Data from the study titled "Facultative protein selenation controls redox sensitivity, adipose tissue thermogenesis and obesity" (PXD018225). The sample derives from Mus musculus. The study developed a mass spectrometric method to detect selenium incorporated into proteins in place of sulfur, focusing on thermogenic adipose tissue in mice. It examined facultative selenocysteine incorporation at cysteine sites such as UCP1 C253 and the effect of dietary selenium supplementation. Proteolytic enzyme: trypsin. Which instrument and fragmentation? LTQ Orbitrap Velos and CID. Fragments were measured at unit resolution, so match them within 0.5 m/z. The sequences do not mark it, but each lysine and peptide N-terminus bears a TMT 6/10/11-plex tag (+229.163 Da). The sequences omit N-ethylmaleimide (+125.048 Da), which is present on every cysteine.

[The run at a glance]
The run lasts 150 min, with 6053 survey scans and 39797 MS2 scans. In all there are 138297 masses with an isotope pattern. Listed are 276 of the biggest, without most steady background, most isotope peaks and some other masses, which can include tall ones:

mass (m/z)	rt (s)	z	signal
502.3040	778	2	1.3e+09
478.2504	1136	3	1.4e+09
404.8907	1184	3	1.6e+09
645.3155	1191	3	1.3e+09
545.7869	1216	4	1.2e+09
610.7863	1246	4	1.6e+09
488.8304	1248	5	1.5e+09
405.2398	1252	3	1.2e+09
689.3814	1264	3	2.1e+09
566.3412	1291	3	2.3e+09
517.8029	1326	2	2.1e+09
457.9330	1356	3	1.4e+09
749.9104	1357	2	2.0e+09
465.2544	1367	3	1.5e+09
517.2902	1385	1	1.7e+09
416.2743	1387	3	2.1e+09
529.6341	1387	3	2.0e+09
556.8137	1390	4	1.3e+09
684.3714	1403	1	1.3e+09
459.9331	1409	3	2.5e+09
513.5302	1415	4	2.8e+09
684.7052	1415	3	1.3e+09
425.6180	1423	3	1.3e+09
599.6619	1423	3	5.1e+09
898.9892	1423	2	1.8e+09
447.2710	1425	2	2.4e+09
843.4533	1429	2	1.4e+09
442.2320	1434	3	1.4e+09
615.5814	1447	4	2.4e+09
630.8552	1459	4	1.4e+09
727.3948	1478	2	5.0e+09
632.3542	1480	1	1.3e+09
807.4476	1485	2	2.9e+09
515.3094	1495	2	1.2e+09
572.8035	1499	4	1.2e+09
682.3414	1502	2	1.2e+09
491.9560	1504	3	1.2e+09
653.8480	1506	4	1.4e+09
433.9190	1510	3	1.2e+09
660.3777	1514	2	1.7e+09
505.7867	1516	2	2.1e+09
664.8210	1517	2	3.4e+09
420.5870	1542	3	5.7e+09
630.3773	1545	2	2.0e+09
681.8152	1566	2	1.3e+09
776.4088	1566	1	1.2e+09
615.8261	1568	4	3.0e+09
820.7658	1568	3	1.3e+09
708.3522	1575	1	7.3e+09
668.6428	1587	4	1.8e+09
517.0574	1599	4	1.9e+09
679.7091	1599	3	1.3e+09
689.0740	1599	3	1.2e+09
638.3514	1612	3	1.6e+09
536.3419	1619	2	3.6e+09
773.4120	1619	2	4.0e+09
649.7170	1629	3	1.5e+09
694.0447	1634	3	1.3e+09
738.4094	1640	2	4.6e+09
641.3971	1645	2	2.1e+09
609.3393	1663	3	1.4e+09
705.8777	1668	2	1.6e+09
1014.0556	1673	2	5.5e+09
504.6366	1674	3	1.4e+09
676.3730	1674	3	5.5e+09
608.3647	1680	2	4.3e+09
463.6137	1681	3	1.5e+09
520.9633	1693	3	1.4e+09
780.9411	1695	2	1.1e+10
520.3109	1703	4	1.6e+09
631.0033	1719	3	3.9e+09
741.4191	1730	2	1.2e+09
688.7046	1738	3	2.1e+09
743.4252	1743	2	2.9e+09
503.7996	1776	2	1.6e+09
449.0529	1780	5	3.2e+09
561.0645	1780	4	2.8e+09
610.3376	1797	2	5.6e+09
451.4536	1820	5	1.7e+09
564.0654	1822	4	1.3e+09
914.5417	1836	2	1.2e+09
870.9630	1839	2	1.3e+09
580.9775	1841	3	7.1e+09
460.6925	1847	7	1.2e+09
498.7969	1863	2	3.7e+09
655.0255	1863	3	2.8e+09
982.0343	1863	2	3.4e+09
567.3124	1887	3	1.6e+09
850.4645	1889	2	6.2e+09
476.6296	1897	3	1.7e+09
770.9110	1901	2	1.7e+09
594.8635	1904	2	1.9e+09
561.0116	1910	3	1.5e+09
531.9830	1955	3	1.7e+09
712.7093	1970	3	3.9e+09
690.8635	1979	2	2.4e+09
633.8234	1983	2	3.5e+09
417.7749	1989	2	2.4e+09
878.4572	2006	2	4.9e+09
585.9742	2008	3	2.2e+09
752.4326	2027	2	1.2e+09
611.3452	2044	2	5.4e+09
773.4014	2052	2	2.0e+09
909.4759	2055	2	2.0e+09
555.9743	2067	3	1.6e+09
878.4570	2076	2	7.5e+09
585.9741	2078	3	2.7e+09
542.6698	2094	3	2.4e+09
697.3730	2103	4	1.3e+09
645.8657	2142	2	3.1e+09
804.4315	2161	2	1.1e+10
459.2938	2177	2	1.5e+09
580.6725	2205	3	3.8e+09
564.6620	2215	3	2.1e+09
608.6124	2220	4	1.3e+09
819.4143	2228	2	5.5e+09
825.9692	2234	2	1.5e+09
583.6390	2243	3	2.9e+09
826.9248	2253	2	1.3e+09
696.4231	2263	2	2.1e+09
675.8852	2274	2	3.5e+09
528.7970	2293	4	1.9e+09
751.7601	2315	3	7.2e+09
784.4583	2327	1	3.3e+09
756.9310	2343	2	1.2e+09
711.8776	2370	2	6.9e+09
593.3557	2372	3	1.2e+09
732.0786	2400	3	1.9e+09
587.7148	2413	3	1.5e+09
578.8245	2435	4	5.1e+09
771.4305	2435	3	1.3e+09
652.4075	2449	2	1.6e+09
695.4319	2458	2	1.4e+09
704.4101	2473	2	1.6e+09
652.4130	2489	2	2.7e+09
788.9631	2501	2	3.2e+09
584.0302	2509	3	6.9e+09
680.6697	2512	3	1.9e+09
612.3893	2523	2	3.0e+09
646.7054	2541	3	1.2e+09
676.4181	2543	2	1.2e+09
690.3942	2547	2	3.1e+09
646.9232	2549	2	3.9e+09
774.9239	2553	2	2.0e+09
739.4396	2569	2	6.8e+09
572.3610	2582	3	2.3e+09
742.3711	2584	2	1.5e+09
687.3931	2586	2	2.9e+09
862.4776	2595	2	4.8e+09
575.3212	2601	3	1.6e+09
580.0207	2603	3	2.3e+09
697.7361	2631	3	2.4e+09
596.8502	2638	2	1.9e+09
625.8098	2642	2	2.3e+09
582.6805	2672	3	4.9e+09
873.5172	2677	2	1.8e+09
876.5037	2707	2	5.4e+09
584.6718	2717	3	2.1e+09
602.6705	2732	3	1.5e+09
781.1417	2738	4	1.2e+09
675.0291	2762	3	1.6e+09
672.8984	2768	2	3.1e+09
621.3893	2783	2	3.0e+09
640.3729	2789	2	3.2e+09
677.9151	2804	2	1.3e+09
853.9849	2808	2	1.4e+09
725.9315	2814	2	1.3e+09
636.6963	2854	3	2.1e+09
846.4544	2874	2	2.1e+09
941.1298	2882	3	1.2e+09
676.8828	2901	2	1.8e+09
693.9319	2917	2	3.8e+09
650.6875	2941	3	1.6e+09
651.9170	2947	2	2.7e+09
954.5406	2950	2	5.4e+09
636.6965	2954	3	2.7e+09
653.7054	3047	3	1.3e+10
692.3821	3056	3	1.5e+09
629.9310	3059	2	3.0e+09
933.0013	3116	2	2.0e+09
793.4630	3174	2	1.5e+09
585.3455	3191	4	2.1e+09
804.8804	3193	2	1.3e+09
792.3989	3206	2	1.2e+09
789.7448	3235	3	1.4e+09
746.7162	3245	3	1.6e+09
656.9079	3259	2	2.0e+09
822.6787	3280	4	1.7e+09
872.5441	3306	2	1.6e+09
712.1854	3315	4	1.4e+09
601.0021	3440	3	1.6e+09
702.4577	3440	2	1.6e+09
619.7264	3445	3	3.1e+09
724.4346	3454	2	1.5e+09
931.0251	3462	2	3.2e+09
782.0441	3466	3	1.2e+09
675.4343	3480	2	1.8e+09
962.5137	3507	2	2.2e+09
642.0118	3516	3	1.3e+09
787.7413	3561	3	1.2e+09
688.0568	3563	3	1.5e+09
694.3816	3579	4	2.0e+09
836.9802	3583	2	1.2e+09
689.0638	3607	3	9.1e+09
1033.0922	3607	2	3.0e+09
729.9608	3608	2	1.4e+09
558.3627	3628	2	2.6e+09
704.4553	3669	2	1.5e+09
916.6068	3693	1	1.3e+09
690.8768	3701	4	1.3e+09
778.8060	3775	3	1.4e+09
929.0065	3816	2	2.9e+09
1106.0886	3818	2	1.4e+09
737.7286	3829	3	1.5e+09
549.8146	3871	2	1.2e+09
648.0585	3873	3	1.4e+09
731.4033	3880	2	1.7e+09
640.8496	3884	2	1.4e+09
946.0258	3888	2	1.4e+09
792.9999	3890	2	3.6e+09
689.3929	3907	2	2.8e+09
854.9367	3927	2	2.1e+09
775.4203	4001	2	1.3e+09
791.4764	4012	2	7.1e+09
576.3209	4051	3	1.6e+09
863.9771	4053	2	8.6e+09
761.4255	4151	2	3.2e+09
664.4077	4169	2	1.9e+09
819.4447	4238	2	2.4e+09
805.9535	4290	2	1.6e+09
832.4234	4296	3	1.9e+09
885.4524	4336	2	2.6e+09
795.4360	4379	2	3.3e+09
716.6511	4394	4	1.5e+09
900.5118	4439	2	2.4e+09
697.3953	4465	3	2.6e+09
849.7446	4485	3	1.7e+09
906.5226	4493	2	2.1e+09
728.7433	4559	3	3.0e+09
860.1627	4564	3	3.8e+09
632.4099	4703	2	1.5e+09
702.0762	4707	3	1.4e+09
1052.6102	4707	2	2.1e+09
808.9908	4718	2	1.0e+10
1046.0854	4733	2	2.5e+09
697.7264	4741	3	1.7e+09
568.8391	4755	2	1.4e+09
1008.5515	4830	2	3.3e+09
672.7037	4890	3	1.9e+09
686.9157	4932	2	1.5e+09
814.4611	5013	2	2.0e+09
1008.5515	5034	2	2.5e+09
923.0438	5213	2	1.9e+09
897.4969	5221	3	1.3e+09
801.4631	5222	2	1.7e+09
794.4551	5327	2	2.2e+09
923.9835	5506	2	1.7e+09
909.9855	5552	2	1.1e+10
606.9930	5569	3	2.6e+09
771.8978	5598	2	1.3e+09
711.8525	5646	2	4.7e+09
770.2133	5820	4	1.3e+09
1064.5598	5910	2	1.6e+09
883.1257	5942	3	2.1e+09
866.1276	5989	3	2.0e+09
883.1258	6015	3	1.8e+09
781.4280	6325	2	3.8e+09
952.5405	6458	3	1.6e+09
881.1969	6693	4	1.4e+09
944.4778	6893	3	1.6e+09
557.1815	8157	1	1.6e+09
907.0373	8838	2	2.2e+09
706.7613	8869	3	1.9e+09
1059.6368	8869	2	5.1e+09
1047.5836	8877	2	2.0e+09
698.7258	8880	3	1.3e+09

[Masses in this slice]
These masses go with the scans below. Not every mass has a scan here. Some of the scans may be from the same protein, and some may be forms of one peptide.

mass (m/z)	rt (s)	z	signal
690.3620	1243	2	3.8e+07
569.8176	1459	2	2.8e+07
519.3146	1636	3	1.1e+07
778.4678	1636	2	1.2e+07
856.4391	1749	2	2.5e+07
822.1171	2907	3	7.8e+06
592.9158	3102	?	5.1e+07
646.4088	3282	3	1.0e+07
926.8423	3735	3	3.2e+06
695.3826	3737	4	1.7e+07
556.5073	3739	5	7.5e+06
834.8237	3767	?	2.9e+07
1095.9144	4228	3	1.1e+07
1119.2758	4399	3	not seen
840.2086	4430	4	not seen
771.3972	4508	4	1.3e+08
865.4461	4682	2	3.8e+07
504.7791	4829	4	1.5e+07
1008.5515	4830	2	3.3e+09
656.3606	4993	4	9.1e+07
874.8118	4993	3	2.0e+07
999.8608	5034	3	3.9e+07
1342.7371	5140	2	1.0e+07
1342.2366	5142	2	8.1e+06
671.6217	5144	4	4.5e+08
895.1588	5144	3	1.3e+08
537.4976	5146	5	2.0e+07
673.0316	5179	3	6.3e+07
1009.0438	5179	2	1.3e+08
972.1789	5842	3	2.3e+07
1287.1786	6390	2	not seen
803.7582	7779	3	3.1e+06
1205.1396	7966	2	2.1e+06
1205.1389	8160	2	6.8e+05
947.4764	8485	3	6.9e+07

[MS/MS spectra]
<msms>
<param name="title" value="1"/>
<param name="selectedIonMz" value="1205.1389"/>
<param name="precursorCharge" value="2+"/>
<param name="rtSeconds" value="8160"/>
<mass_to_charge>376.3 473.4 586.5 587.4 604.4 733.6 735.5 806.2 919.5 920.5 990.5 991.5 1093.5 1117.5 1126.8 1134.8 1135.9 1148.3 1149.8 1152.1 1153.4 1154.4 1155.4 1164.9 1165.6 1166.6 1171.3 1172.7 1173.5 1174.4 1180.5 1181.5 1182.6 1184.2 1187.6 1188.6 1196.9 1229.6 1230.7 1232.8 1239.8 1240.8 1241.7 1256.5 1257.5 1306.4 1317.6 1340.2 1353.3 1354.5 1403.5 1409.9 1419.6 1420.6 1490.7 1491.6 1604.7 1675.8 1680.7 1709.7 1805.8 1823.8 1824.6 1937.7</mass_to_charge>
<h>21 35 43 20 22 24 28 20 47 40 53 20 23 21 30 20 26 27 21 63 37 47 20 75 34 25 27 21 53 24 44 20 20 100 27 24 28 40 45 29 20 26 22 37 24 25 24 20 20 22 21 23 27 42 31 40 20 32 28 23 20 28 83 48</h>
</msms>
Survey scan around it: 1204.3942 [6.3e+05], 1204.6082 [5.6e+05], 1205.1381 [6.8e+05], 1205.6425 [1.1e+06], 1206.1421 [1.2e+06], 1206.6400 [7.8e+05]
Peak annotations:
* 376.3 = y1
* 473.4 = y2
* 586.5 = y3
* 587.4 = y3 M+1
* 604.4 = b4
* 735.5 = b5
* 806.2 = b6
* 919.5 = b7
* 990.5 = b8
* 991.5 = b8 M+1
* 1093.5 = y7
* 1256.5 = y8
* 1257.5 = y8 M+1
* 1419.6 = y9
* 1490.7 = y10
* 1805.8 = y13 or b14-H2O
* 1823.8 = b14
Suggested sequence: GFAVMALAYYNYDDLPK
Match probability: 0.99
Protein: Acyl-coenzyme A thioesterase 2, mitochondrial (Acot2, Q9QYR9) (or a close relative)

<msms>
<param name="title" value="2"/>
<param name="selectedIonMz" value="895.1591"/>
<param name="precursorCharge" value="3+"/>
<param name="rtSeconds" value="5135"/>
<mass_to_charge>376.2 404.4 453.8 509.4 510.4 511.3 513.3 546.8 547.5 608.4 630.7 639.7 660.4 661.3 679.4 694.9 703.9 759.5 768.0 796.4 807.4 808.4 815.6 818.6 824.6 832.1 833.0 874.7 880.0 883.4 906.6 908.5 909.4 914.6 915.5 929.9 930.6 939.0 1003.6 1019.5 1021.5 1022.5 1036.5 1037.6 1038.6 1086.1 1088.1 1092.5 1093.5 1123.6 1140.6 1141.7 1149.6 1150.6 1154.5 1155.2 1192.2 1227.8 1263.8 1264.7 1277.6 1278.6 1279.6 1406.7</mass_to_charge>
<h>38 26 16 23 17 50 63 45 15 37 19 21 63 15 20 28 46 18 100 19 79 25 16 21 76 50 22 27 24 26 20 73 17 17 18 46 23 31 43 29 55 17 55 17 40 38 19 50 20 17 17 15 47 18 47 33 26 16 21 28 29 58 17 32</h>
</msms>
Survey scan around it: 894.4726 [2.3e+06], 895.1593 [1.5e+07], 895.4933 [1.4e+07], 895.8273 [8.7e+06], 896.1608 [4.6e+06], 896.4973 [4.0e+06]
Peak annotations:
* 376.2 = y1
* 404.4 = b6^2 or y4^2
* 453.8 = b7^2
* 509.4 = b3
* 511.3 = b8^2
* 513.3 = y2
* 546.8 = b9^2
* 608.4 = b4
* 639.7 = b10^2 or y8^2
* 660.4 = y3
* 679.4 = b5
* 768.0 = b12^2
* 796.4 = y10^2
* 807.4 = y4 or b6
* 815.6 = b13-H2O^2
* 824.6 = b13^2
* 832.1 = y11^2
* 906.6 = b7
* 908.5 = y5
* 909.4 = y5 M+1
* 939.0 = y13^2 or b15^2
* 1019.5 = y6-NH3
* 1021.5 = b8
* 1022.5 = b8 M+1
* 1036.5 = y6
* 1037.6 = y6 M+1
* 1038.6 = y15^2
* 1086.1 = b17^2
* 1088.1 = y16^2
* 1092.5 = b9
* 1093.5 = b9 M+1
* 1123.6 = y17^2
* 1149.6 = y7
* 1150.6 = y7 M+1
* 1154.5 = b18^2
* 1192.2 = y18^2
* 1277.6 = y8
* 1278.6 = b10
* 1279.6 = b10 M+1
* 1406.7 = b11
Suggested sequence: AHAVAQVDAWQQLQTFFHK
Match probability: 0.99
Protein: Acyl-coenzyme A thioesterase 2, mitochondrial (Acot2, Q9QYR9)

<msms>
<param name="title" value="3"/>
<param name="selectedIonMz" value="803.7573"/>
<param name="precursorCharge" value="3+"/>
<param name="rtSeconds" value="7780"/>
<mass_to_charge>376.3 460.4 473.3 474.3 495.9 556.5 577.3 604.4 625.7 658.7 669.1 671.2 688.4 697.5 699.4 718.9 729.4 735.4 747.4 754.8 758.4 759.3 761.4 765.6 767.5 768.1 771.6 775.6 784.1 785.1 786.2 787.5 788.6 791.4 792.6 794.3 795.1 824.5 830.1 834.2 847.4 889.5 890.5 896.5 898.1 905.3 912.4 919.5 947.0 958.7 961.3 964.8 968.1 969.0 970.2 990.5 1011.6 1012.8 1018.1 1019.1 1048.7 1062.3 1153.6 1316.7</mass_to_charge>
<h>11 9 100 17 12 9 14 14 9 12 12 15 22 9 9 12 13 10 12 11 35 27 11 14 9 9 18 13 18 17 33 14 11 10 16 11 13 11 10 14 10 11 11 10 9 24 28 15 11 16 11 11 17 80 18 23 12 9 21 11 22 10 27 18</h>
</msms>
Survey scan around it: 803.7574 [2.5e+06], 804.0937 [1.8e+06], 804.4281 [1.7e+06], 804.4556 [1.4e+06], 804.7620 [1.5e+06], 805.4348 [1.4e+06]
Same neutral mass as scan 1, at another charge, but 6 min earlier. The peaks in common include scan 1's b4, b5, b7, b8, y1 and y2.
Peak annotations:
* 376.3 = y1
* 473.3 = y2
* 474.3 = y2 M+1
* 495.9 = b8^2
* 577.3 = b9^2
* 604.4 = b4
* 735.4 = b5
* 912.4 = b14^2
* 919.5 = b7
* 969.0 = b15^2
* 990.5 = b8
* 1062.3 = y16^2
* 1153.6 = b9
* 1316.7 = b10
Suggested sequence: GFAVMALAYYNYDDLPK
Match probability: 0.99
Protein: Acyl-coenzyme A thioesterase 2, mitochondrial (Acot2, Q9QYR9) (or a close relative)

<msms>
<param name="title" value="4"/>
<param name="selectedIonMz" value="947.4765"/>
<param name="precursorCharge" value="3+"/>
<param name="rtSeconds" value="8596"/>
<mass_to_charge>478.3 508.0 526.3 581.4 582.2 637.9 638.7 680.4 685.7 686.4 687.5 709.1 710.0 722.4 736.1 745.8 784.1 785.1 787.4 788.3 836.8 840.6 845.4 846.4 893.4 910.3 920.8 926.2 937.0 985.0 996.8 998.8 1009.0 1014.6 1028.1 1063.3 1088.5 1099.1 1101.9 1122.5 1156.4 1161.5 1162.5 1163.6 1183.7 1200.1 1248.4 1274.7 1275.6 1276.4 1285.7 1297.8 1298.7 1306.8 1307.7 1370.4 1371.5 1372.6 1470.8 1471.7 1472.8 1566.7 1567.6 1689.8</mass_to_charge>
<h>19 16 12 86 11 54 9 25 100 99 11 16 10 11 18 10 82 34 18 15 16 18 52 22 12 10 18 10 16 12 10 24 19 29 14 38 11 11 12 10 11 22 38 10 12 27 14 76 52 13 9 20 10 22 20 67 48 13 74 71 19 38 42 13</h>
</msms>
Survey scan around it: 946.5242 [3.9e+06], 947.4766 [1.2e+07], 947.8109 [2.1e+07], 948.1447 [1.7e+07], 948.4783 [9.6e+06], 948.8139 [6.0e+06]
Peak annotations:
* 478.3 = b2
* 581.4 = b8^2
* 685.7 = y11^2
* 736.1 = b11^2
* 784.1 = y13^2
* 787.4 = b5
* 840.6 = y14^2
* 845.4 = y6
* 846.4 = y6 M+1
* 998.8 = b16^2
* 1014.6 = b7
* 1161.5 = b8
* 1274.7 = b9
* 1275.6 = b9 M+1
* 1370.4 = y11
* 1371.5 = y11 M+1
* 1470.8 = b11
* 1471.7 = b11 M+1
* 1566.7 = y13
* 1567.6 = b12
Suggested sequence: TFPPDLNFLPVPGEELPEECSR
Match probability: 0.90
Protein: Clustered mitochondria protein homolog (Cluh, A0A0R4J140)

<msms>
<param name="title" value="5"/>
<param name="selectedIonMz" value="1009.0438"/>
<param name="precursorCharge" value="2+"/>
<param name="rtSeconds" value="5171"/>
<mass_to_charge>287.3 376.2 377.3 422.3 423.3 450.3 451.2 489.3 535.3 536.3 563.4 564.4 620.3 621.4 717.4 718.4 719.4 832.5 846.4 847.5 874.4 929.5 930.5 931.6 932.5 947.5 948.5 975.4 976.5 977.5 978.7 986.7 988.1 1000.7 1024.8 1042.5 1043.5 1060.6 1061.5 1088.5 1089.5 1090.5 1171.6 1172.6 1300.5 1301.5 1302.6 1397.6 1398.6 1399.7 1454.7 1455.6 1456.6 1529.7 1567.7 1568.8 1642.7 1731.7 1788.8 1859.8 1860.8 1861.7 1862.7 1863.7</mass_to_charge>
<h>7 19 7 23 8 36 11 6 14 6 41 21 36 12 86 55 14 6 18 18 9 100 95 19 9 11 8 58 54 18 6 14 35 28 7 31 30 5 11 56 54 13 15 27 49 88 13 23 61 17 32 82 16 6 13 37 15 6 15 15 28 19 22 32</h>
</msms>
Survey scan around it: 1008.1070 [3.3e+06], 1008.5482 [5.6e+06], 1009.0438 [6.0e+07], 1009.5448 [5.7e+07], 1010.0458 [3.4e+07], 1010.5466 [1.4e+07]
Peak annotations:
* 287.3 = b1
* 376.2 = y1
* 377.3 = y1 M+1
* 422.3 = a2
* 450.3 = b2
* 451.2 = b2 M+1
* 489.3 = y2
* 535.3 = a3
* 563.4 = b3
* 620.3 = b4
* 621.4 = b4 M+1
* 717.4 = y3 or b5
* 832.5 = y4
* 846.4 = b6
* 929.5 = y5
* 947.5 = a7
* 975.4 = b7
* 1042.5 = y6
* 1060.6 = a8
* 1088.5 = b8
* 1171.6 = y7
* 1300.5 = y8
* 1397.6 = y9
* 1454.7 = y10
* 1567.7 = y11
Suggested sequence: GYLGPEQ(deam)LPDCLK
Match probability: 0.98
Protein: Malate dehydrogenase, mitochondrial (Mdh2, P08249)

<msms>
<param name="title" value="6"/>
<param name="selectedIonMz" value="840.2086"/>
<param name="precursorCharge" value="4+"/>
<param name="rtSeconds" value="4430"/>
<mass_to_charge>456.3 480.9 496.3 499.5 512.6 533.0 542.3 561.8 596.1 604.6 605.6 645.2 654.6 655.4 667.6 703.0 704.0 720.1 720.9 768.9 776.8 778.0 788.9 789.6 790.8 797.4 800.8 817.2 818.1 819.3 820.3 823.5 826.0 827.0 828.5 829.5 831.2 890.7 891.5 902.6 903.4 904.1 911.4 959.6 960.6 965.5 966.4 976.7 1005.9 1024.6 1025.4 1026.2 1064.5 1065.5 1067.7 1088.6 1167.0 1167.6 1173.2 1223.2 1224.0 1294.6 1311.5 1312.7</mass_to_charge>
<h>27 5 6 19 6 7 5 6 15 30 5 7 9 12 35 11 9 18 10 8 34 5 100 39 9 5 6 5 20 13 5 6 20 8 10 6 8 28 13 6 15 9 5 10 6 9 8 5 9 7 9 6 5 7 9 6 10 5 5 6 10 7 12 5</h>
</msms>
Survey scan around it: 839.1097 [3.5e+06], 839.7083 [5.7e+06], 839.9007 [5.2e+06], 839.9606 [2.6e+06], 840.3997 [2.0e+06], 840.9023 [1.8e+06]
Peak annotations:
* 456.3 = b7^2
* 480.9 = y4^2
* 604.6 = b10^2
* 654.6 = b11^2 or b4
* 703.0 = y7^2
* 720.1 = b12^2
* 776.8 = b13^2
* 788.9 = y9^2
* 890.7 = b15^2
* 911.4 = b7
* 959.6 = y12^2
* 976.7 = b17^2
* 1024.6 = b8
* 1025.4 = y13^2
* 1167.0 = y16^2
* 1223.2 = y17^2
Suggested sequence: GRPNAADLPSVMLLN(deam)GDCSENLKK selected as M+2
Match probability: 0.65
Protein: Clustered mitochondria protein homolog (Cluh, A0A0R4J140), if the peptide is right

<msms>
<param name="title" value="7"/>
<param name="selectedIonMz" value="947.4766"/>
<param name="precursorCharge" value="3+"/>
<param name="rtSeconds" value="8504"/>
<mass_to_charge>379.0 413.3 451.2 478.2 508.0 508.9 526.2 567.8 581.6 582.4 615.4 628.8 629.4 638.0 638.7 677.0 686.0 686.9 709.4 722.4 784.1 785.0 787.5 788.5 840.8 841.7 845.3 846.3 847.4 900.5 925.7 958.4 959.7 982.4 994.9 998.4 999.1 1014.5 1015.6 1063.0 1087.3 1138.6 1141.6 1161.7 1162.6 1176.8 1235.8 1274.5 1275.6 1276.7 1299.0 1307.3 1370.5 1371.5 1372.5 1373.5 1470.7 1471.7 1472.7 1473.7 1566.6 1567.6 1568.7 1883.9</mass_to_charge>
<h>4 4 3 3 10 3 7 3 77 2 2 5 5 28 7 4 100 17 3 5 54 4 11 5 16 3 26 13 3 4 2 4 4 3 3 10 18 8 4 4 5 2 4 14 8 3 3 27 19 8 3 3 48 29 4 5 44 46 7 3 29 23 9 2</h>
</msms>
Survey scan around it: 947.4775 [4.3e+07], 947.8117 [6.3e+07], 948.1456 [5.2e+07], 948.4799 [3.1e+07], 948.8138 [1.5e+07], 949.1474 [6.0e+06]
The same precursor as scan 4, but 2 min earlier. The peaks in common include scan 4's b11, b16^2, y6, y11, y11^2, y13, y13^2 and y14^2.
Peak annotations:
* 478.2 = b2
* 508.0 = b7^2
* 581.6 = b8^2
* 638.0 = b9^2
* 686.0 = y11^2
* 784.1 = y13^2
* 787.5 = b5
* 788.5 = b5 M+1
* 840.8 = y14^2
* 845.3 = y6
* 846.3 = y6 M+1
* 900.5 = b6
* 958.4 = y7
* 998.4 = b16^2
* 1014.5 = b7
* 1015.6 = b7 M+1
* 1087.3 = y8
* 1161.7 = b8
* 1162.6 = b8 M+1
* 1274.5 = b9
* 1275.6 = b9 M+1
* 1370.5 = y11
* 1371.5 = y11 M+1
* 1470.7 = b11
* 1471.7 = b11 M+1
* 1566.6 = y13
* 1567.6 = y13 M+1
Suggested sequence: TFPPDLNFLPVPGEELPEECSR
Match probability: 0.99
Protein: Clustered mitochondria protein homolog (Cluh, A0A0R4J140)

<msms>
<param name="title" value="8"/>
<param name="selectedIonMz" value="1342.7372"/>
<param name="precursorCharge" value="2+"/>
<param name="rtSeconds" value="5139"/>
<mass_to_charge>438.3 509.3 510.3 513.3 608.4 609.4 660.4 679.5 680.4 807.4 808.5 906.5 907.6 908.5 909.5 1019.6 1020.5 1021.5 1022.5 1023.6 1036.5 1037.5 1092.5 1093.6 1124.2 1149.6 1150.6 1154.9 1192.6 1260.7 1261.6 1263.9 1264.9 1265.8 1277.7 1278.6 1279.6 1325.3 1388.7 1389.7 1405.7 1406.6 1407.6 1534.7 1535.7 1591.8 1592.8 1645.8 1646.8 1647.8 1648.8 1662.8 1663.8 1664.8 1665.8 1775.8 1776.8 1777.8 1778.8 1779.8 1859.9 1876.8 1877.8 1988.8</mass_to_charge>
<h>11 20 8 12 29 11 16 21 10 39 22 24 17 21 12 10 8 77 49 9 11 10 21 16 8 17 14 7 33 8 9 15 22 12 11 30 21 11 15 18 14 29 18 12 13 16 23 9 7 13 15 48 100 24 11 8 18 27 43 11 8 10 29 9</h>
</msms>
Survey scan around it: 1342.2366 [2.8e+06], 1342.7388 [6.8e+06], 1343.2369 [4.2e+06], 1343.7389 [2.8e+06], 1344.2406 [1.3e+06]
Peak annotations:
* 438.3 = b2
* 509.3 = b3
* 510.3 = b3 M+1
* 513.3 = y2
* 608.4 = b4
* 609.4 = b4 M+1
* 660.4 = y3
* 679.5 = b5
* 680.4 = b5 M+1
* 807.4 = y4 or b6
* 906.5 = b7
* 907.6 = b7 M+1
* 908.5 = y5
* 909.5 = y5 M+1
* 1019.6 = y6-NH3
* 1020.5 = y6-NH3 M+1
* 1021.5 = b8
* 1022.5 = b8 M+1
* 1036.5 = y6
* 1092.5 = b9
* 1093.6 = b9 M+1
* 1149.6 = y7
* 1150.6 = y7 M+1
* 1154.9 = b18^2
* 1192.6 = y18^2
* 1260.7 = y8-NH3 or b10-H2O
* 1261.6 = b10-NH3
* 1277.7 = y8
* 1278.6 = b10
* 1279.6 = b10 M+1
* 1388.7 = b11-H2O or y9-NH3
* 1389.7 = b11-NH3
* 1405.7 = y9
* 1406.6 = b11
* 1407.6 = b11 M+1
* 1534.7 = b12
* 1535.7 = b12 M+1
* 1591.8 = y10
* 1645.8 = y11-NH3
* 1646.8 = y11-NH3 M+1
* 1647.8 = b13
* 1648.8 = b13 M+1
* 1662.8 = y11
* 1775.8 = b14
* 1777.8 = y12
* 1859.9 = b15-NH3 or y13-NH3
Suggested sequence: AHAVAQVDAWQQLQTFFHK selected as M+1
Match probability: 0.55
Next best: AHAVAQ(deam)VDAWQQLQTFFHK [0.40]
Protein: Acyl-coenzyme A thioesterase 2, mitochondrial (Acot2, Q9QYR9)

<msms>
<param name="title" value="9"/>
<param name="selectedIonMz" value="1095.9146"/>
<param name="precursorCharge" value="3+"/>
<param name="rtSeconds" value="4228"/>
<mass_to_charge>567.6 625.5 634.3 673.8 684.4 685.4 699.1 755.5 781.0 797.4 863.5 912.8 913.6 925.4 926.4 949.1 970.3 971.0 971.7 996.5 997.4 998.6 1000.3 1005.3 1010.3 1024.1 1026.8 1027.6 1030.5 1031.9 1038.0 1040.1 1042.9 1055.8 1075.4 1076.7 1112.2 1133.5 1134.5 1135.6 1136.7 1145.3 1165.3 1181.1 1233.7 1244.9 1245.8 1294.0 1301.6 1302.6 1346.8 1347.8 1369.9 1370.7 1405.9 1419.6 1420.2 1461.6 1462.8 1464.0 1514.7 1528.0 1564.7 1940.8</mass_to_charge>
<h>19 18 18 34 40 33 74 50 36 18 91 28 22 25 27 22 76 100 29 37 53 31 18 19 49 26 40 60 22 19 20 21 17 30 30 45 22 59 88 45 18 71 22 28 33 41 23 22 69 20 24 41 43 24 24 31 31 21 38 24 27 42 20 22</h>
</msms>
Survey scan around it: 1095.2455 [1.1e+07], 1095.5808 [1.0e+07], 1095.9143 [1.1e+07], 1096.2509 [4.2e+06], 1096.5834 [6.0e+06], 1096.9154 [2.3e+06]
Peak annotations:
* 625.5 = y8^2
* 912.8 = y12^2
* 970.3 = y13^2
* 1010.3 = b16-H2O^2
* 1026.8 = y14^2
* 1076.7 = b17^2
* 1134.5 = y7
* 1461.6 = b12
Suggested sequence: SEFSAPVSTVLNFSLCDKAFWTPR
Match probability: 0.40
Protein: Expressed sequence C85627 (Fbxw18, Q3TSA9), if the peptide is right

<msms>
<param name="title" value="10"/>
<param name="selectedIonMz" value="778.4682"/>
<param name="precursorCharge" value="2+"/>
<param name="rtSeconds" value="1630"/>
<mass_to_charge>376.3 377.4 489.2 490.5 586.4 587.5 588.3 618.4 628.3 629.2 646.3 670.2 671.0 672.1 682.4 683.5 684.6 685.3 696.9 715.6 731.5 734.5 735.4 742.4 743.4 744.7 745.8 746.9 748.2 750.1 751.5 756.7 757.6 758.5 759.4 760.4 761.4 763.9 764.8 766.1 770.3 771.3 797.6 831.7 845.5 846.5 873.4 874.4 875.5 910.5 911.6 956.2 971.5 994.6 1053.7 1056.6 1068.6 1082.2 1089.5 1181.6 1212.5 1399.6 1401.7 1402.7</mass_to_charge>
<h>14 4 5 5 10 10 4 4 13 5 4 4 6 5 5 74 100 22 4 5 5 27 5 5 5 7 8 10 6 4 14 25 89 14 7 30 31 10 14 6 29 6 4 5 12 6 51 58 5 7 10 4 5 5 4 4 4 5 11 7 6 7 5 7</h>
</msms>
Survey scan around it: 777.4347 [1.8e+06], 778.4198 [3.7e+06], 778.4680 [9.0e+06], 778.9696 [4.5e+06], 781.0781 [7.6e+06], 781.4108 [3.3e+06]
Peak annotations:
* 376.3 = y1
* 377.4 = y1 M+1
* 489.2 = y2
* 586.4 = y3
* 618.4 = a5
* 628.3 = b5-H2O
* 629.2 = b5-H2O M+1
* 646.3 = b5
* 683.5 = y4
* 742.4 = b6-H2O
* 743.4 = b6-NH3
* 760.4 = b6
* 770.3 = parent-NH3^2
* 845.5 = a7
* 873.4 = b7
* 910.5 = y6
* 1068.6 = y8
Suggested sequence: NGSSANIPPLK
Match probability: 0.99
Protein: Clustered mitochondria protein homolog (Cluh, A0A0R4J140)

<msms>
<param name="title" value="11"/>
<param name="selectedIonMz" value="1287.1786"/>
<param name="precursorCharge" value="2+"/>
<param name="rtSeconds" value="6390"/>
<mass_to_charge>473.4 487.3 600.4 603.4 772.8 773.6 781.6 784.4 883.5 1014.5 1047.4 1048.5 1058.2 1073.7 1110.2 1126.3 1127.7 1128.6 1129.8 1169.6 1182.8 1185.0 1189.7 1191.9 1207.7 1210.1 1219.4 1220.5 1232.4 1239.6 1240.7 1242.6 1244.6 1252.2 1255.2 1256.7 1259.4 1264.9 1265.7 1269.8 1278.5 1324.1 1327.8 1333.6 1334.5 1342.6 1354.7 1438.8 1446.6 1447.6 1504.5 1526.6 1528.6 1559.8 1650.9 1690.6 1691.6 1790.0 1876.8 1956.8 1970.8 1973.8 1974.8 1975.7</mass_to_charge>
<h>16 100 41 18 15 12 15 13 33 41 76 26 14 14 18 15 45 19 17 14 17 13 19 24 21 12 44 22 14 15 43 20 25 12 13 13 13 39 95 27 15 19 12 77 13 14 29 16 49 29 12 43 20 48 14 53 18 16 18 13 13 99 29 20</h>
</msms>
Peak annotations:
* 487.3 = b3
* 600.4 = b4
* 603.4 = y3
* 784.4 = b6
* 883.5 = b7
* 1014.5 = b8
* 1047.4 = y6
* 1048.5 = y6 M+1
* 1127.7 = b9
* 1128.6 = b9 M+1
* 1219.4 = y8
* 1220.5 = y8 M+1
* 1240.7 = b10
* 1278.5 = parent-H2O^2
* 1333.6 = y9
* 1334.5 = y9 M+1
* 1354.7 = b11
* 1446.6 = y10
* 1447.6 = y10 M+1
* 1526.6 = b13
* 1559.8 = y11
* 1690.6 = y12
* 1691.6 = y12 M+1
* 1790.0 = y13
* 1876.8 = y14
* 1956.8 = y15-NH3
* 1970.8 = b16
* 1973.8 = y15
* 1974.8 = y15 M+1
Suggested sequence: AADLPSVMLLNGDCSENLK
Match probability: 0.99
Protein: Clustered mitochondria protein homolog (Cluh, A0A0R4J140)

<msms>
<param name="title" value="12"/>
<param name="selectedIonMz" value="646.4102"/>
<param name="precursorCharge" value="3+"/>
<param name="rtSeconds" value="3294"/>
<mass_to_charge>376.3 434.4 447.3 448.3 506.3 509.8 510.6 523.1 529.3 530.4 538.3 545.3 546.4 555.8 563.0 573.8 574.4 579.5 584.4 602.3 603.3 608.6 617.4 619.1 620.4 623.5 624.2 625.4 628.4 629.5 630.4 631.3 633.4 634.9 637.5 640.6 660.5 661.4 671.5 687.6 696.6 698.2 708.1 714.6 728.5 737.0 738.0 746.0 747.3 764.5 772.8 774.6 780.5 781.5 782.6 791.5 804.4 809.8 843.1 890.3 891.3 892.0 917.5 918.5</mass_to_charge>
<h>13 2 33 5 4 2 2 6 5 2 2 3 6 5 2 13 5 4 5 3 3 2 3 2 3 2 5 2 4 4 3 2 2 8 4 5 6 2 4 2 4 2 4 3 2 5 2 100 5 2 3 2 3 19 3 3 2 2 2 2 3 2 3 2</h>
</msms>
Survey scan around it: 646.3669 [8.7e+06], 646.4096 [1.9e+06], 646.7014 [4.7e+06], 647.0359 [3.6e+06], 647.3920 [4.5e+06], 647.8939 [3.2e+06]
Peak annotations: no assignments
Suggested sequence: no peptide assigned

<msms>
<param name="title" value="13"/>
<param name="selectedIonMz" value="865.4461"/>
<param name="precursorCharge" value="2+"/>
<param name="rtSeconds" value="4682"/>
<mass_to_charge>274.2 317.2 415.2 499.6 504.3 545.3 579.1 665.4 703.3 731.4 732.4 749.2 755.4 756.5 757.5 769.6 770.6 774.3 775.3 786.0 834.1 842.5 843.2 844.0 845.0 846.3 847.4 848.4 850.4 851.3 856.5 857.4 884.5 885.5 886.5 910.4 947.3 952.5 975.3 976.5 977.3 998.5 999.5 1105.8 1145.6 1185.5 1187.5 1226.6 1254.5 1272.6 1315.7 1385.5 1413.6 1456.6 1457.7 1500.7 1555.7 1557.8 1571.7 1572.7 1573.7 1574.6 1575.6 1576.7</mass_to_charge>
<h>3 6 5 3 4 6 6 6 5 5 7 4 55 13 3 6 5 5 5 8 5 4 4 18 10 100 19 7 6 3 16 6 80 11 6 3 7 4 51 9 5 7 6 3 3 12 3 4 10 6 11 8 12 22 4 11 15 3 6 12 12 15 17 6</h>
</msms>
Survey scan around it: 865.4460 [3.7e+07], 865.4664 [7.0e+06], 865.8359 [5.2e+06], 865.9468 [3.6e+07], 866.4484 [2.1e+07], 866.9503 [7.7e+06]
Peak annotations:
* 274.2 = y2
* 317.2 = b1
* 703.3 = a3
* 731.4 = b3
* 755.4 = y7
* 756.5 = y7 M+1
* 846.3 = b4
* 847.4 = b4 M+1
* 856.5 = parent-H2O^2
* 884.5 = y8
* 885.5 = y8 M+1
* 947.3 = a5
* 975.3 = b5
* 976.5 = b5 M+1
* 1185.5 = b7 or y10
* 1254.5 = b8-H2O
* 1272.6 = b8
* 1385.5 = b9
* 1413.6 = y11
* 1456.6 = b10
* 1457.7 = b10 M+1
* 1555.7 = b11
Suggested sequence: SCWDEPLSIAVR
Match probability: 0.99
Protein: Acyl-coenzyme A thioesterase 2, mitochondrial (Acot2, Q9QYR9) (or a close relative)

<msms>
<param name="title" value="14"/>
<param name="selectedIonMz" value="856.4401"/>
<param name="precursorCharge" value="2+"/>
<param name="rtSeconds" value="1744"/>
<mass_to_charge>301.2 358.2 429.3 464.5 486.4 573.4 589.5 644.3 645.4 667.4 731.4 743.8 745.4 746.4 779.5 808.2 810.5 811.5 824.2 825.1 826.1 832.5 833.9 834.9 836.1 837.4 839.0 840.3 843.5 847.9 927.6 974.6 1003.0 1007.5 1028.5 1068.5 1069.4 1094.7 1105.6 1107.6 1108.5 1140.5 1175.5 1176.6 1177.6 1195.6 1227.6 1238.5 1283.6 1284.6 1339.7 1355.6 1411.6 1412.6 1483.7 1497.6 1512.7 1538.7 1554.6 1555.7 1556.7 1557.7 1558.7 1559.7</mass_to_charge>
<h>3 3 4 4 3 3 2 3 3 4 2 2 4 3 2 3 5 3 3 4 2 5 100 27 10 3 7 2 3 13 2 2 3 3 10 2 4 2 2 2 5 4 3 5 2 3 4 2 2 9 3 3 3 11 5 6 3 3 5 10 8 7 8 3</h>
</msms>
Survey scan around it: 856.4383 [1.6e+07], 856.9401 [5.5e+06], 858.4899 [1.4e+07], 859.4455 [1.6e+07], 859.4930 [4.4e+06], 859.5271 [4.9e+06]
Peak annotations:
* 301.2 = b1
* 358.2 = b2
* 429.3 = b3
* 486.4 = b4
* 573.4 = b5
* 644.3 = b6
* 745.4 = b7
* 837.4 = y8-NH3
* 1068.5 = y10
* 1175.5 = b11
* 1283.6 = y13
* 1411.6 = y15
Suggested sequence: AGAGSATLS(fo)MAYAGAR
Match probability: 0.30
Protein: Malate dehydrogenase, mitochondrial (Mdh2, P08249), if the peptide is right

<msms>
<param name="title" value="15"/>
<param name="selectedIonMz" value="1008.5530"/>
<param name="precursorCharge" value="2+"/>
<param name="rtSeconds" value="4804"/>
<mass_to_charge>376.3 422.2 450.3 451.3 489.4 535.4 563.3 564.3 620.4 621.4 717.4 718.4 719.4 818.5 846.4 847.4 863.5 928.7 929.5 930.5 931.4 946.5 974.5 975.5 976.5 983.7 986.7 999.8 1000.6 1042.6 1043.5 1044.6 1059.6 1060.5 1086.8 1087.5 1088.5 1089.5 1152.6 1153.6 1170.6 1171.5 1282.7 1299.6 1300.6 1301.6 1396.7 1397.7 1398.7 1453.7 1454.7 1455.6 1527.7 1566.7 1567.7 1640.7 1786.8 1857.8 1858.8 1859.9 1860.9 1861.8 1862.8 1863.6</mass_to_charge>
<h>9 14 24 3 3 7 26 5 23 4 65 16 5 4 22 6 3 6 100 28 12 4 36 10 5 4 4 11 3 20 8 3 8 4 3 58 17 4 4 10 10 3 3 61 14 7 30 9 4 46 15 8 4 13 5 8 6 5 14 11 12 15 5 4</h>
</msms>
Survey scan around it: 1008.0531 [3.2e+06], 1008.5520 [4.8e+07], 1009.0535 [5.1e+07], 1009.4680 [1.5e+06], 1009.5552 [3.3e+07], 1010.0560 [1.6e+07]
Compared with scan 5, this peptide measures about 0.98 Da lighter. Shared peaks include that scan's b2, b3, b4, b6, y1, y2, y5 and y6.
Peak annotations:
* 376.3 = y1
* 422.2 = a2
* 450.3 = b2
* 451.3 = b2 M+1
* 489.4 = y2
* 535.4 = a3
* 563.3 = b3
* 564.3 = b3 M+1
* 620.4 = b4
* 621.4 = b4 M+1
* 717.4 = y3 or b5
* 818.5 = a6
* 846.4 = b6
* 847.4 = b6 M+1
* 929.5 = y5
* 930.5 = y5 M+1
* 946.5 = a7
* 974.5 = b7
* 975.5 = b7 M+1
* 999.8 = parent-H2O^2
* 1042.6 = y6
* 1043.5 = y6 M+1
* 1059.6 = a8
* 1087.5 = b8
* 1088.5 = b8 M+1
* 1152.6 = y7-H2O
* 1153.6 = y7-NH3
* 1170.6 = y7
* 1171.5 = y7 M+1
* 1299.6 = y8
* 1300.6 = y8 M+1
* 1396.7 = y9
* 1397.7 = y9 M+1
* 1453.7 = y10
* 1454.7 = y10 M+1
* 1527.7 = b11
* 1566.7 = y11
* 1567.7 = y11 M+1
* 1640.7 = b12
Suggested sequence: GYLGPEQLPDCLK
Match probability: 0.99
Protein: Malate dehydrogenase, mitochondrial (Mdh2, P08249)

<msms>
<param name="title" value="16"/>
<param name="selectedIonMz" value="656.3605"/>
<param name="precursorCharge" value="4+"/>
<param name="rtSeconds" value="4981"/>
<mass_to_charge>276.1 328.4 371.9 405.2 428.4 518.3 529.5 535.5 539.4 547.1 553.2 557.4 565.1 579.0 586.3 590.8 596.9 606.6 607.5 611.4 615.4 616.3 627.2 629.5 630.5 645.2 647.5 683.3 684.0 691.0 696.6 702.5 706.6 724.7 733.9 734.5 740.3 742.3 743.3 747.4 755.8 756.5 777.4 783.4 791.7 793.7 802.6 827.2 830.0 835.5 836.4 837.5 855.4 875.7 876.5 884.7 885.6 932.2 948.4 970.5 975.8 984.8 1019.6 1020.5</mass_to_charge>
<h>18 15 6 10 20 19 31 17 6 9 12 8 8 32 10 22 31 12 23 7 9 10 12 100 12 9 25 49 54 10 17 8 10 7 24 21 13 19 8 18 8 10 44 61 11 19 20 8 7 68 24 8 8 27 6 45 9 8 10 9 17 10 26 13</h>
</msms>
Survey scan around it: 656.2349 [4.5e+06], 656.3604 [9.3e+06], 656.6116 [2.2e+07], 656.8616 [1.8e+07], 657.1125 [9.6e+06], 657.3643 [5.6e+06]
Peak annotations:
* 276.1 = y2
* 328.4 = y5^2
* 371.9 = y6^2
* 405.2 = y3
* 428.4 = y7^2
* 518.3 = y4
* 539.4 = b3-H2O
* 557.4 = b3
* 579.0 = b8^2
* 596.9 = y17^3
* 606.6 = y11^2
* 629.5 = b9^2
* 683.3 = y13^2
* 706.6 = b11^2
* 733.9 = y14^2
* 742.3 = y6
* 743.3 = y6 M+1
* 755.8 = b12^2
* 783.4 = b20^3
* 791.7 = b13^2
* 802.6 = y15^2
* 827.2 = b14^2
* 835.5 = b5
* 836.4 = b5 M+1
* 855.4 = y7
* 875.7 = b15-H2O^2
* 884.7 = b15^2
* 932.2 = b16-H2O^2
* 970.5 = y8
* 984.8 = b17^2
* 1019.6 = b7
* 1020.5 = b7 M+1
Suggested sequence: LTLYDIAHTPGVAADLSHIETR
Match probability: 0.99
Protein: Malate dehydrogenase, mitochondrial (Mdh2, P08249)

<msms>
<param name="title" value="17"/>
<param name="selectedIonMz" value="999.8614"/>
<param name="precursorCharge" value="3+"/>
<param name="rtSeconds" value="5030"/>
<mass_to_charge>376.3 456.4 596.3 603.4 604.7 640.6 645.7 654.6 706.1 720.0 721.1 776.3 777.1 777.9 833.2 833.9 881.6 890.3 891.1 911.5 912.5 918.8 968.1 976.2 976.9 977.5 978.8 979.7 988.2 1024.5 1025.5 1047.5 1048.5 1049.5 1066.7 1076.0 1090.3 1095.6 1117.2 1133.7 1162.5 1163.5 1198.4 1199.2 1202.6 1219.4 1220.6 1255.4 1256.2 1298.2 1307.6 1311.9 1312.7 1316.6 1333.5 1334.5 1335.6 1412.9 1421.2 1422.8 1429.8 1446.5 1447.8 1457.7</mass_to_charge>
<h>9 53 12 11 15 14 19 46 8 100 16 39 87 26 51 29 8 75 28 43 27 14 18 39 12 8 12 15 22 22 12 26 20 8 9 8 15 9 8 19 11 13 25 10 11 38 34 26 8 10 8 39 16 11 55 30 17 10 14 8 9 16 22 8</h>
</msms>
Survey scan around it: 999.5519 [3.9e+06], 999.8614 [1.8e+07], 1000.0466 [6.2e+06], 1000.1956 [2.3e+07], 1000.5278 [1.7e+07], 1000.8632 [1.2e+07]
Compared with scan 11, this peptide measures about 424.22 Da heavier. Shared peaks include scan 11's y3, y6, y8, y9 and y10. Moved by the same mass: scan 11's b3 to 911.5 (b7 here), b4 to 1024.5 (b8 here), b7 to 1307.6 (b11 here).
Peak annotations:
* 376.3 = y1
* 456.4 = b7^2
* 603.4 = y3
* 654.6 = b11^2
* 720.0 = b12^2
* 776.3 = b13^2
* 833.2 = b14^2
* 890.3 = b15^2
* 911.5 = b7
* 912.5 = b7 M+1
* 918.8 = b16^2
* 976.2 = b17^2
* 1024.5 = b8
* 1025.5 = b8 M+1
* 1047.5 = y6
* 1048.5 = y6 M+1
* 1090.3 = b18^2
* 1133.7 = b19^2
* 1162.5 = y7
* 1198.4 = b20^2
* 1219.4 = y8
* 1220.6 = y8 M+1
* 1255.4 = b21^2
* 1307.6 = b11
* 1311.9 = b22^2
* 1316.6 = y9-NH3
* 1333.5 = y9
* 1334.5 = y9 M+1
* 1446.5 = y10
Suggested sequence: GRPNAADLPSVMLLNGDCSENLK
Match probability: 0.99
Protein: Clustered mitochondria protein homolog (Cluh, A0A0R4J140)

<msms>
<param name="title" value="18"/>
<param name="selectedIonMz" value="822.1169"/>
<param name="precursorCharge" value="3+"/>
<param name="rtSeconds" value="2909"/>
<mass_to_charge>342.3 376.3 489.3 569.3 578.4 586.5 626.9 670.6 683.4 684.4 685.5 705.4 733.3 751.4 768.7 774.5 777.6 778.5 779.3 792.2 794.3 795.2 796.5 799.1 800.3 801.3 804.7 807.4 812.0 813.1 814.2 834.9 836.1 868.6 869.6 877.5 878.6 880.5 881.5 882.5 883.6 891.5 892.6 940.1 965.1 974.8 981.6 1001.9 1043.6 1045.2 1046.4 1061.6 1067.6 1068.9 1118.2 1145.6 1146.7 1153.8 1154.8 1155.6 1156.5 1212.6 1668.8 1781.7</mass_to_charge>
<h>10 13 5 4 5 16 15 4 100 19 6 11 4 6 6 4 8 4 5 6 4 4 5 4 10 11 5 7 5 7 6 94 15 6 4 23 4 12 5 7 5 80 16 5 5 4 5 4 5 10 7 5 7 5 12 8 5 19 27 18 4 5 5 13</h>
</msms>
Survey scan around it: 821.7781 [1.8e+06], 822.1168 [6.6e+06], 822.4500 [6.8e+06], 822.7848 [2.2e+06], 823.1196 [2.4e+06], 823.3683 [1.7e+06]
Relative to scan 10, the neutral mass is about 908.41 Da heavier. The peaks in common include that scan's y1, y2, y3 and y4. Shifted by that mass: scan 10's b6 to 1668.8 (b13 here), b7 to 1781.7 (b14 here).
Peak annotations:
* 342.3 = y4^2
* 376.3 = y1
* 489.3 = y2
* 578.4 = y9^2
* 586.5 = y3
* 626.9 = b8^2
* 683.4 = y4
* 684.4 = y4 M+1
* 705.4 = b4
* 796.5 = y5
* 801.3 = b5-NH3
* 834.9 = b13^2
* 880.5 = y14^2
* 882.5 = b14-H2O^2
* 891.5 = b14^2
* 940.1 = b15^2
* 1045.2 = b17^2
* 1067.6 = y17^2
* 1212.6 = y10
* 1668.8 = b13
* 1781.7 = b14
Suggested sequence: TMNEIYRN(deam)GSSANIPPLK
Match probability: 0.98
Protein: Clustered mitochondria protein homolog (Cluh, A0A0R4J140)

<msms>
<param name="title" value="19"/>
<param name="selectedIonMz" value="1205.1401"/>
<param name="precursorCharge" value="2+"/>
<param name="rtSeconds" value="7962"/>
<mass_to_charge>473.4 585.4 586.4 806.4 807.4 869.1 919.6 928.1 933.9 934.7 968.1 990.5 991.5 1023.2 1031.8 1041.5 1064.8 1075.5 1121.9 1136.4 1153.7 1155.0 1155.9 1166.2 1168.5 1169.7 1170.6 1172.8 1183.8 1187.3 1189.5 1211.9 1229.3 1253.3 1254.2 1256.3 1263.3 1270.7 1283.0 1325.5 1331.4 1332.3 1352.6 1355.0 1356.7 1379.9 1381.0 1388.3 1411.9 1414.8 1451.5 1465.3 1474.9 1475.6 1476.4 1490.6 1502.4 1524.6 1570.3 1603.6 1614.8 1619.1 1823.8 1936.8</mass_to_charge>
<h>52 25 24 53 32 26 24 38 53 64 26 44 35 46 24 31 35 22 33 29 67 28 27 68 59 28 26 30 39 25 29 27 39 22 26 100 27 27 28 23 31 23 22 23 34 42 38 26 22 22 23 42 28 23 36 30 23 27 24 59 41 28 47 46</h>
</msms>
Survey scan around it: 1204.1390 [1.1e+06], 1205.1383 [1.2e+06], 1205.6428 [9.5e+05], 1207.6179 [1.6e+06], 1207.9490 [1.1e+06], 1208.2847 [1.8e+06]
The same precursor as scan 1, but 3 min earlier. Shared peaks include scan 1's b6, b7, b8, b14, y2, y8 and y10.
Peak annotations:
* 473.4 = y2
* 806.4 = b6
* 807.4 = b6 M+1
* 919.6 = b7
* 990.5 = b8
* 991.5 = b8 M+1
* 1075.5 = y7-H2O
* 1153.7 = b9
* 1256.3 = y8
* 1490.6 = y10
* 1603.6 = y11
* 1823.8 = b14
* 1936.8 = b15
Suggested sequence: GFAVMALAYYNYDDLPK
Match probability: 0.90
Protein: Acyl-coenzyme A thioesterase 2, mitochondrial (Acot2, Q9QYR9) (or a close relative)

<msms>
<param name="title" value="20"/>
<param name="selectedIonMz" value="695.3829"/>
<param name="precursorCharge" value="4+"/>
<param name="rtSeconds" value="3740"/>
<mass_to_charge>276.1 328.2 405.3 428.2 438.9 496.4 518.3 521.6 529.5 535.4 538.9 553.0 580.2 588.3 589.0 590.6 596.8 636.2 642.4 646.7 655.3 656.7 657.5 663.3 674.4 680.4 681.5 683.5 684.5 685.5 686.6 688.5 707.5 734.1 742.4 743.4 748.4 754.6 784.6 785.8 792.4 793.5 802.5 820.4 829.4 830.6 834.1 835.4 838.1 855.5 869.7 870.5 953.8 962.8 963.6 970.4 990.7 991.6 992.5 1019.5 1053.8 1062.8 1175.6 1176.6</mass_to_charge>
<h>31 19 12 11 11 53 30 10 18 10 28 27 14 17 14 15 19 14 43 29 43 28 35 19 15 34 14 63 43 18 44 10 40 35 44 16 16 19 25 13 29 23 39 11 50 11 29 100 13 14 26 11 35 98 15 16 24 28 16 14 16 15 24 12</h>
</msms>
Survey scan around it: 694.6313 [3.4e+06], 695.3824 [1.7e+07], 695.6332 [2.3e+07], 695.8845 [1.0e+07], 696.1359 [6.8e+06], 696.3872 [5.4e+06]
Against scan 16, the neutral mass is about 156.09 Da heavier. Shared peaks include scan 16's y3, y4, y5^2, y6, y7, y13^2, y14^2 and y15^2. Shifted by that mass, divided by the ion's charge: scan 16's b5 to 991.6 (b6 here), b7 to 1175.6 (b8 here), b9^2 to 707.5 (b10^2 here), b11^2 to 784.6 (b12^2 here), b12^2 to 834.1 (b13^2 here).
Peak annotations:
* 276.1 = y2
* 328.2 = y5^2
* 405.3 = y3
* 438.9 = b5^2
* 496.4 = b6^2
* 518.3 = y4
* 588.3 = b8^2
* 642.4 = b16^3
* 655.3 = y5
* 683.5 = y13^2
* 707.5 = b10^2
* 734.1 = y14^2
* 742.4 = y6
* 743.4 = y6 M+1
* 784.6 = b12^2
* 802.5 = y15^2
* 834.1 = b13^2
* 835.4 = b21^3
* 838.1 = y16^2
* 855.5 = y7
* 869.7 = b14^2
* 953.8 = b16-H2O^2
* 962.8 = b16^2
* 991.6 = b6
* 992.5 = b6 M+1
* 1053.8 = b18-H2O^2
* 1062.8 = b18^2
* 1175.6 = b8
* 1176.6 = b8 M+1
Suggested sequence: RLTLYDIAHTPGVAADLSHIETR
Match probability: 0.99
Protein: Malate dehydrogenase, mitochondrial (Mdh2, P08249)

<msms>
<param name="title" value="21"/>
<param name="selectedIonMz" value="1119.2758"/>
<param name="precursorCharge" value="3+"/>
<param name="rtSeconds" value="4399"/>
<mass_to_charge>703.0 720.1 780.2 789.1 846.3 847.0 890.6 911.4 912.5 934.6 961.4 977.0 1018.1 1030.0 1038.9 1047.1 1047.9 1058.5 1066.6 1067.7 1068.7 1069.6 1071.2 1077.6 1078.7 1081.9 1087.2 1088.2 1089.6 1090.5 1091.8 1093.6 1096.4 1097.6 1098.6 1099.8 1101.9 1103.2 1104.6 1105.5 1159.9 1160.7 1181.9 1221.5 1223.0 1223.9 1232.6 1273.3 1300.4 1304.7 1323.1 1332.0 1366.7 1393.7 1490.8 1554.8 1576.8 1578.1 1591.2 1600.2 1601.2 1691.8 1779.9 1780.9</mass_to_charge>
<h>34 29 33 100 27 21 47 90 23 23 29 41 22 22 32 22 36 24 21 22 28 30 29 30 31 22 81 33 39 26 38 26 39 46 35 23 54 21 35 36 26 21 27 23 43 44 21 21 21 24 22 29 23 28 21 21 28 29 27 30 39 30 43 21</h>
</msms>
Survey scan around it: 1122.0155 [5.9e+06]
Against scan 17, this peptide measures about 358.24 Da heavier. Recurring here: that scan's b7, b12^2 and b15^2. Moved by the same mass, divided by the ion's charge: that scan's b22^2 to 1490.8 (b23^2 here), y9 to 1691.8 (y10 here).
Peak annotations:
* 703.0 = y7^2
* 720.1 = b12^2
* 789.1 = y9^2
* 890.6 = b15^2
* 911.4 = b7
* 912.5 = b7 M+1
* 977.0 = b17^2
* 1089.6 = y5
* 1093.6 = a9
* 1104.6 = b9-NH3
* 1223.0 = y17^2
* 1490.8 = b23^2
* 1576.8 = y9
* 1691.8 = y10
* 1779.9 = b15
* 1780.9 = b15 M+1
Suggested sequence: GRPNAADLPSVMLLN(deam)GDCSENLKK
Match probability: 0.90
Protein: Clustered mitochondria protein homolog (Cluh, A0A0R4J140)

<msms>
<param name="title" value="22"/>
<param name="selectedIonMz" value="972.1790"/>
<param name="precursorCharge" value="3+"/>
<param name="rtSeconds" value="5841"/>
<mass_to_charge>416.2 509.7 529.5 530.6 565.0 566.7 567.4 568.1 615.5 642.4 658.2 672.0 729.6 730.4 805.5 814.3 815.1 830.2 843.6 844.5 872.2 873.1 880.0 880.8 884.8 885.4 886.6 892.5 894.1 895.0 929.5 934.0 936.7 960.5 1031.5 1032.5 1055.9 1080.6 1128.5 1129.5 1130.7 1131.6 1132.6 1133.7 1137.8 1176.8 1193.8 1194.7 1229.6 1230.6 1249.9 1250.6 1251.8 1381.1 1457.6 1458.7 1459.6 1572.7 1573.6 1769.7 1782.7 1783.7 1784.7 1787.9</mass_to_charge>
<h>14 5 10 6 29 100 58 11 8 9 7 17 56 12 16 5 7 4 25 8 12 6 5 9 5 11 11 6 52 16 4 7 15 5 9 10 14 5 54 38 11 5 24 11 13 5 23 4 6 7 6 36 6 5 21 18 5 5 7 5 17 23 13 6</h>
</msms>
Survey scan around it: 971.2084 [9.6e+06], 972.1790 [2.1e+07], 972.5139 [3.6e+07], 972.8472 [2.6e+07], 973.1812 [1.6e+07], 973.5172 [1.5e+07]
Peak annotations:
* 416.2 = y4
* 529.5 = y5
* 565.0 = y10^2
* 566.7 = b6^2
* 642.4 = y6
* 672.0 = b8^2
* 805.5 = y7
* 843.6 = b10^2 or y14^2
* 884.8 = b11-H2O^2
* 886.6 = b4
* 894.1 = b11^2
* 1031.5 = y9
* 1055.9 = b14^2
* 1128.5 = y10
* 1129.5 = y10 M+1
* 1132.6 = b6
* 1133.7 = b6 M+1
* 1193.8 = b16^2
* 1250.6 = b17^2
* 1457.6 = y12 or b9
* 1572.7 = y13
* 1769.7 = b11-NH3
* 1782.7 = y15
* 1783.7 = y15 M+1
Suggested sequence: KGLEMDPIDCTPPEYILPGSR
Match probability: 0.99
Protein: Clustered mitochondria protein homolog (Cluh, A0A0R4J140)

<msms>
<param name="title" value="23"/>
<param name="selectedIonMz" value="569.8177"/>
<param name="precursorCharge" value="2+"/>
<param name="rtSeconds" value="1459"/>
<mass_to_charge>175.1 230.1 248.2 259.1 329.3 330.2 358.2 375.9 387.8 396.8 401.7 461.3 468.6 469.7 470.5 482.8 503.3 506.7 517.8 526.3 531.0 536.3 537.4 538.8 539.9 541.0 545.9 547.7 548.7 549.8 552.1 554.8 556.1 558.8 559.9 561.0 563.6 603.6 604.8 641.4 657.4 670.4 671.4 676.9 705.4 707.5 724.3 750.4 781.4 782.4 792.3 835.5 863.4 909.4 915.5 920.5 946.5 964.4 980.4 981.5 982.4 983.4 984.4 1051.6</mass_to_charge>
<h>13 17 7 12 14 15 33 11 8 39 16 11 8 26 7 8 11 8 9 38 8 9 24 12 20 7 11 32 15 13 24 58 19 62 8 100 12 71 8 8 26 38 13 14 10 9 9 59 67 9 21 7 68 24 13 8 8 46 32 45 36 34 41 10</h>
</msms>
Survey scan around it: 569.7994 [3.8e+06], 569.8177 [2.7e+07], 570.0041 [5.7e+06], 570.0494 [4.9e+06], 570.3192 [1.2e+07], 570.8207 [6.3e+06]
Peak annotations:
* 175.1 = y1
* 259.1 = y2-NH3
* 330.2 = a1
* 358.2 = b1
* 536.3 = y4
* 561.0 = parent-H2O^2
* 724.3 = y6
* 750.4 = b5
* 781.4 = y7
* 782.4 = y7 M+1
* 835.5 = a6
* 863.4 = b6
* 946.5 = b7-H2O
* 964.4 = b7
Suggested sequence: QGGMFLTR
Match probability: 0.99
Protein: Heat shock 70 kDa protein 13 (Hspa13, Q8BM72)

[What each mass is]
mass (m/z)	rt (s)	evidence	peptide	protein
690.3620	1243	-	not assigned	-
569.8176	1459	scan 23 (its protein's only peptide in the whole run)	QGGMFLTR	Hspa13 (rests on one peptide)
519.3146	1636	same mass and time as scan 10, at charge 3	NGSSANIPPLK	Cluh
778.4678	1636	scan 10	NGSSANIPPLK	Cluh
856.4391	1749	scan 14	AGAGSATLS(fo)MAYAGAR (only a guess)	Mdh2, if the peptide is right
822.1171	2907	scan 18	TMNEIYRN(deam)GSSANIPPLK	Cluh
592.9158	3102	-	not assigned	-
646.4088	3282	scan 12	not assigned	-
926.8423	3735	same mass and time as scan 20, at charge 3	RLTLYDIAHTPGVAADLSHIETR	Mdh2
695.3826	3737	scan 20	RLTLYDIAHTPGVAADLSHIETR	Mdh2
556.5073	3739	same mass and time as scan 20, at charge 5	RLTLYDIAHTPGVAADLSHIETR	Mdh2
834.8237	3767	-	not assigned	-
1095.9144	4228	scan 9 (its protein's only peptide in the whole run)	SEFSAPVSTVLNFSLCDKAFWTPR (only a guess)	Fbxw18, if the peptide is right (rests on one peptide)
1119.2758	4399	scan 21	GRPNAADLPSVMLLN(deam)GDCSENLKK	Cluh
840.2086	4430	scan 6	GRPNAADLPSVMLLN(deam)GDCSENLKK selected as M+2 (uncertain)	Cluh, if the peptide is right
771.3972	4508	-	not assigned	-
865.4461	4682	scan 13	SCWDEPLSIAVR	Acot2 (or a close relative)
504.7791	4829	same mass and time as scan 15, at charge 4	GYLGPEQLPDCLK	Mdh2
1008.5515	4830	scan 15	GYLGPEQLPDCLK	Mdh2
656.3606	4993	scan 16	LTLYDIAHTPGVAADLSHIETR	Mdh2
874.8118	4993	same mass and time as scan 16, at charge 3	LTLYDIAHTPGVAADLSHIETR	Mdh2
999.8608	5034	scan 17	GRPNAADLPSVMLLNGDCSENLK	Cluh
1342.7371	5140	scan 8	AHAVAQVDAWQQLQTFFHK selected as M+1 (uncertain)	Acot2
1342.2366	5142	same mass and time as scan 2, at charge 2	AHAVAQVDAWQQLQTFFHK	Acot2
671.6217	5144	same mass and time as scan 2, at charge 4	AHAVAQVDAWQQLQTFFHK	Acot2
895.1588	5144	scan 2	AHAVAQVDAWQQLQTFFHK	Acot2
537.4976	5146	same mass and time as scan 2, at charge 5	AHAVAQVDAWQQLQTFFHK	Acot2
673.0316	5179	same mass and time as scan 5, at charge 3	GYLGPEQ(deam)LPDCLK	Mdh2
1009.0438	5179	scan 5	GYLGPEQ(deam)LPDCLK	Mdh2
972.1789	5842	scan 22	KGLEMDPIDCTPPEYILPGSR	Cluh
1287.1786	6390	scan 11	AADLPSVMLLNGDCSENLK	Cluh
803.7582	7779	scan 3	GFAVMALAYYNYDDLPK	Acot2 (or a close relative)
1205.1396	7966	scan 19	GFAVMALAYYNYDDLPK	Acot2 (or a close relative)
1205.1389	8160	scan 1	GFAVMALAYYNYDDLPK	Acot2 (or a close relative)
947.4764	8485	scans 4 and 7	TFPPDLNFLPVPGEELPEECSR	Cluh

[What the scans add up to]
- Scans 1, 2, 3, 8, 13 and 19: 3 peptides of Acyl-coenzyme A thioesterase 2, mitochondrial (Acot2, Q9QYR9). These scans cover residues 54-65, 223-239 and 429-447 of its 453 residues. 2 of the peptides could also come from a close relative.
- Scans 4, 7, 10, 11, 17, 18, 21 and 22: 7 peptides of Clustered mitochondria protein homolog (Cluh, A0A0R4J140). These scans cover residues 28-51, 213-233, 607-628 and 1247-1264 of its 1353 residues. Scan 6 may belong here too.
- Scans 5, 15, 16 and 20: 3 peptides of Malate dehydrogenase, mitochondrial (Mdh2, P08249). These scans cover residues 52-74 and 79-91 of its 338 residues. Scan 14 may belong here too.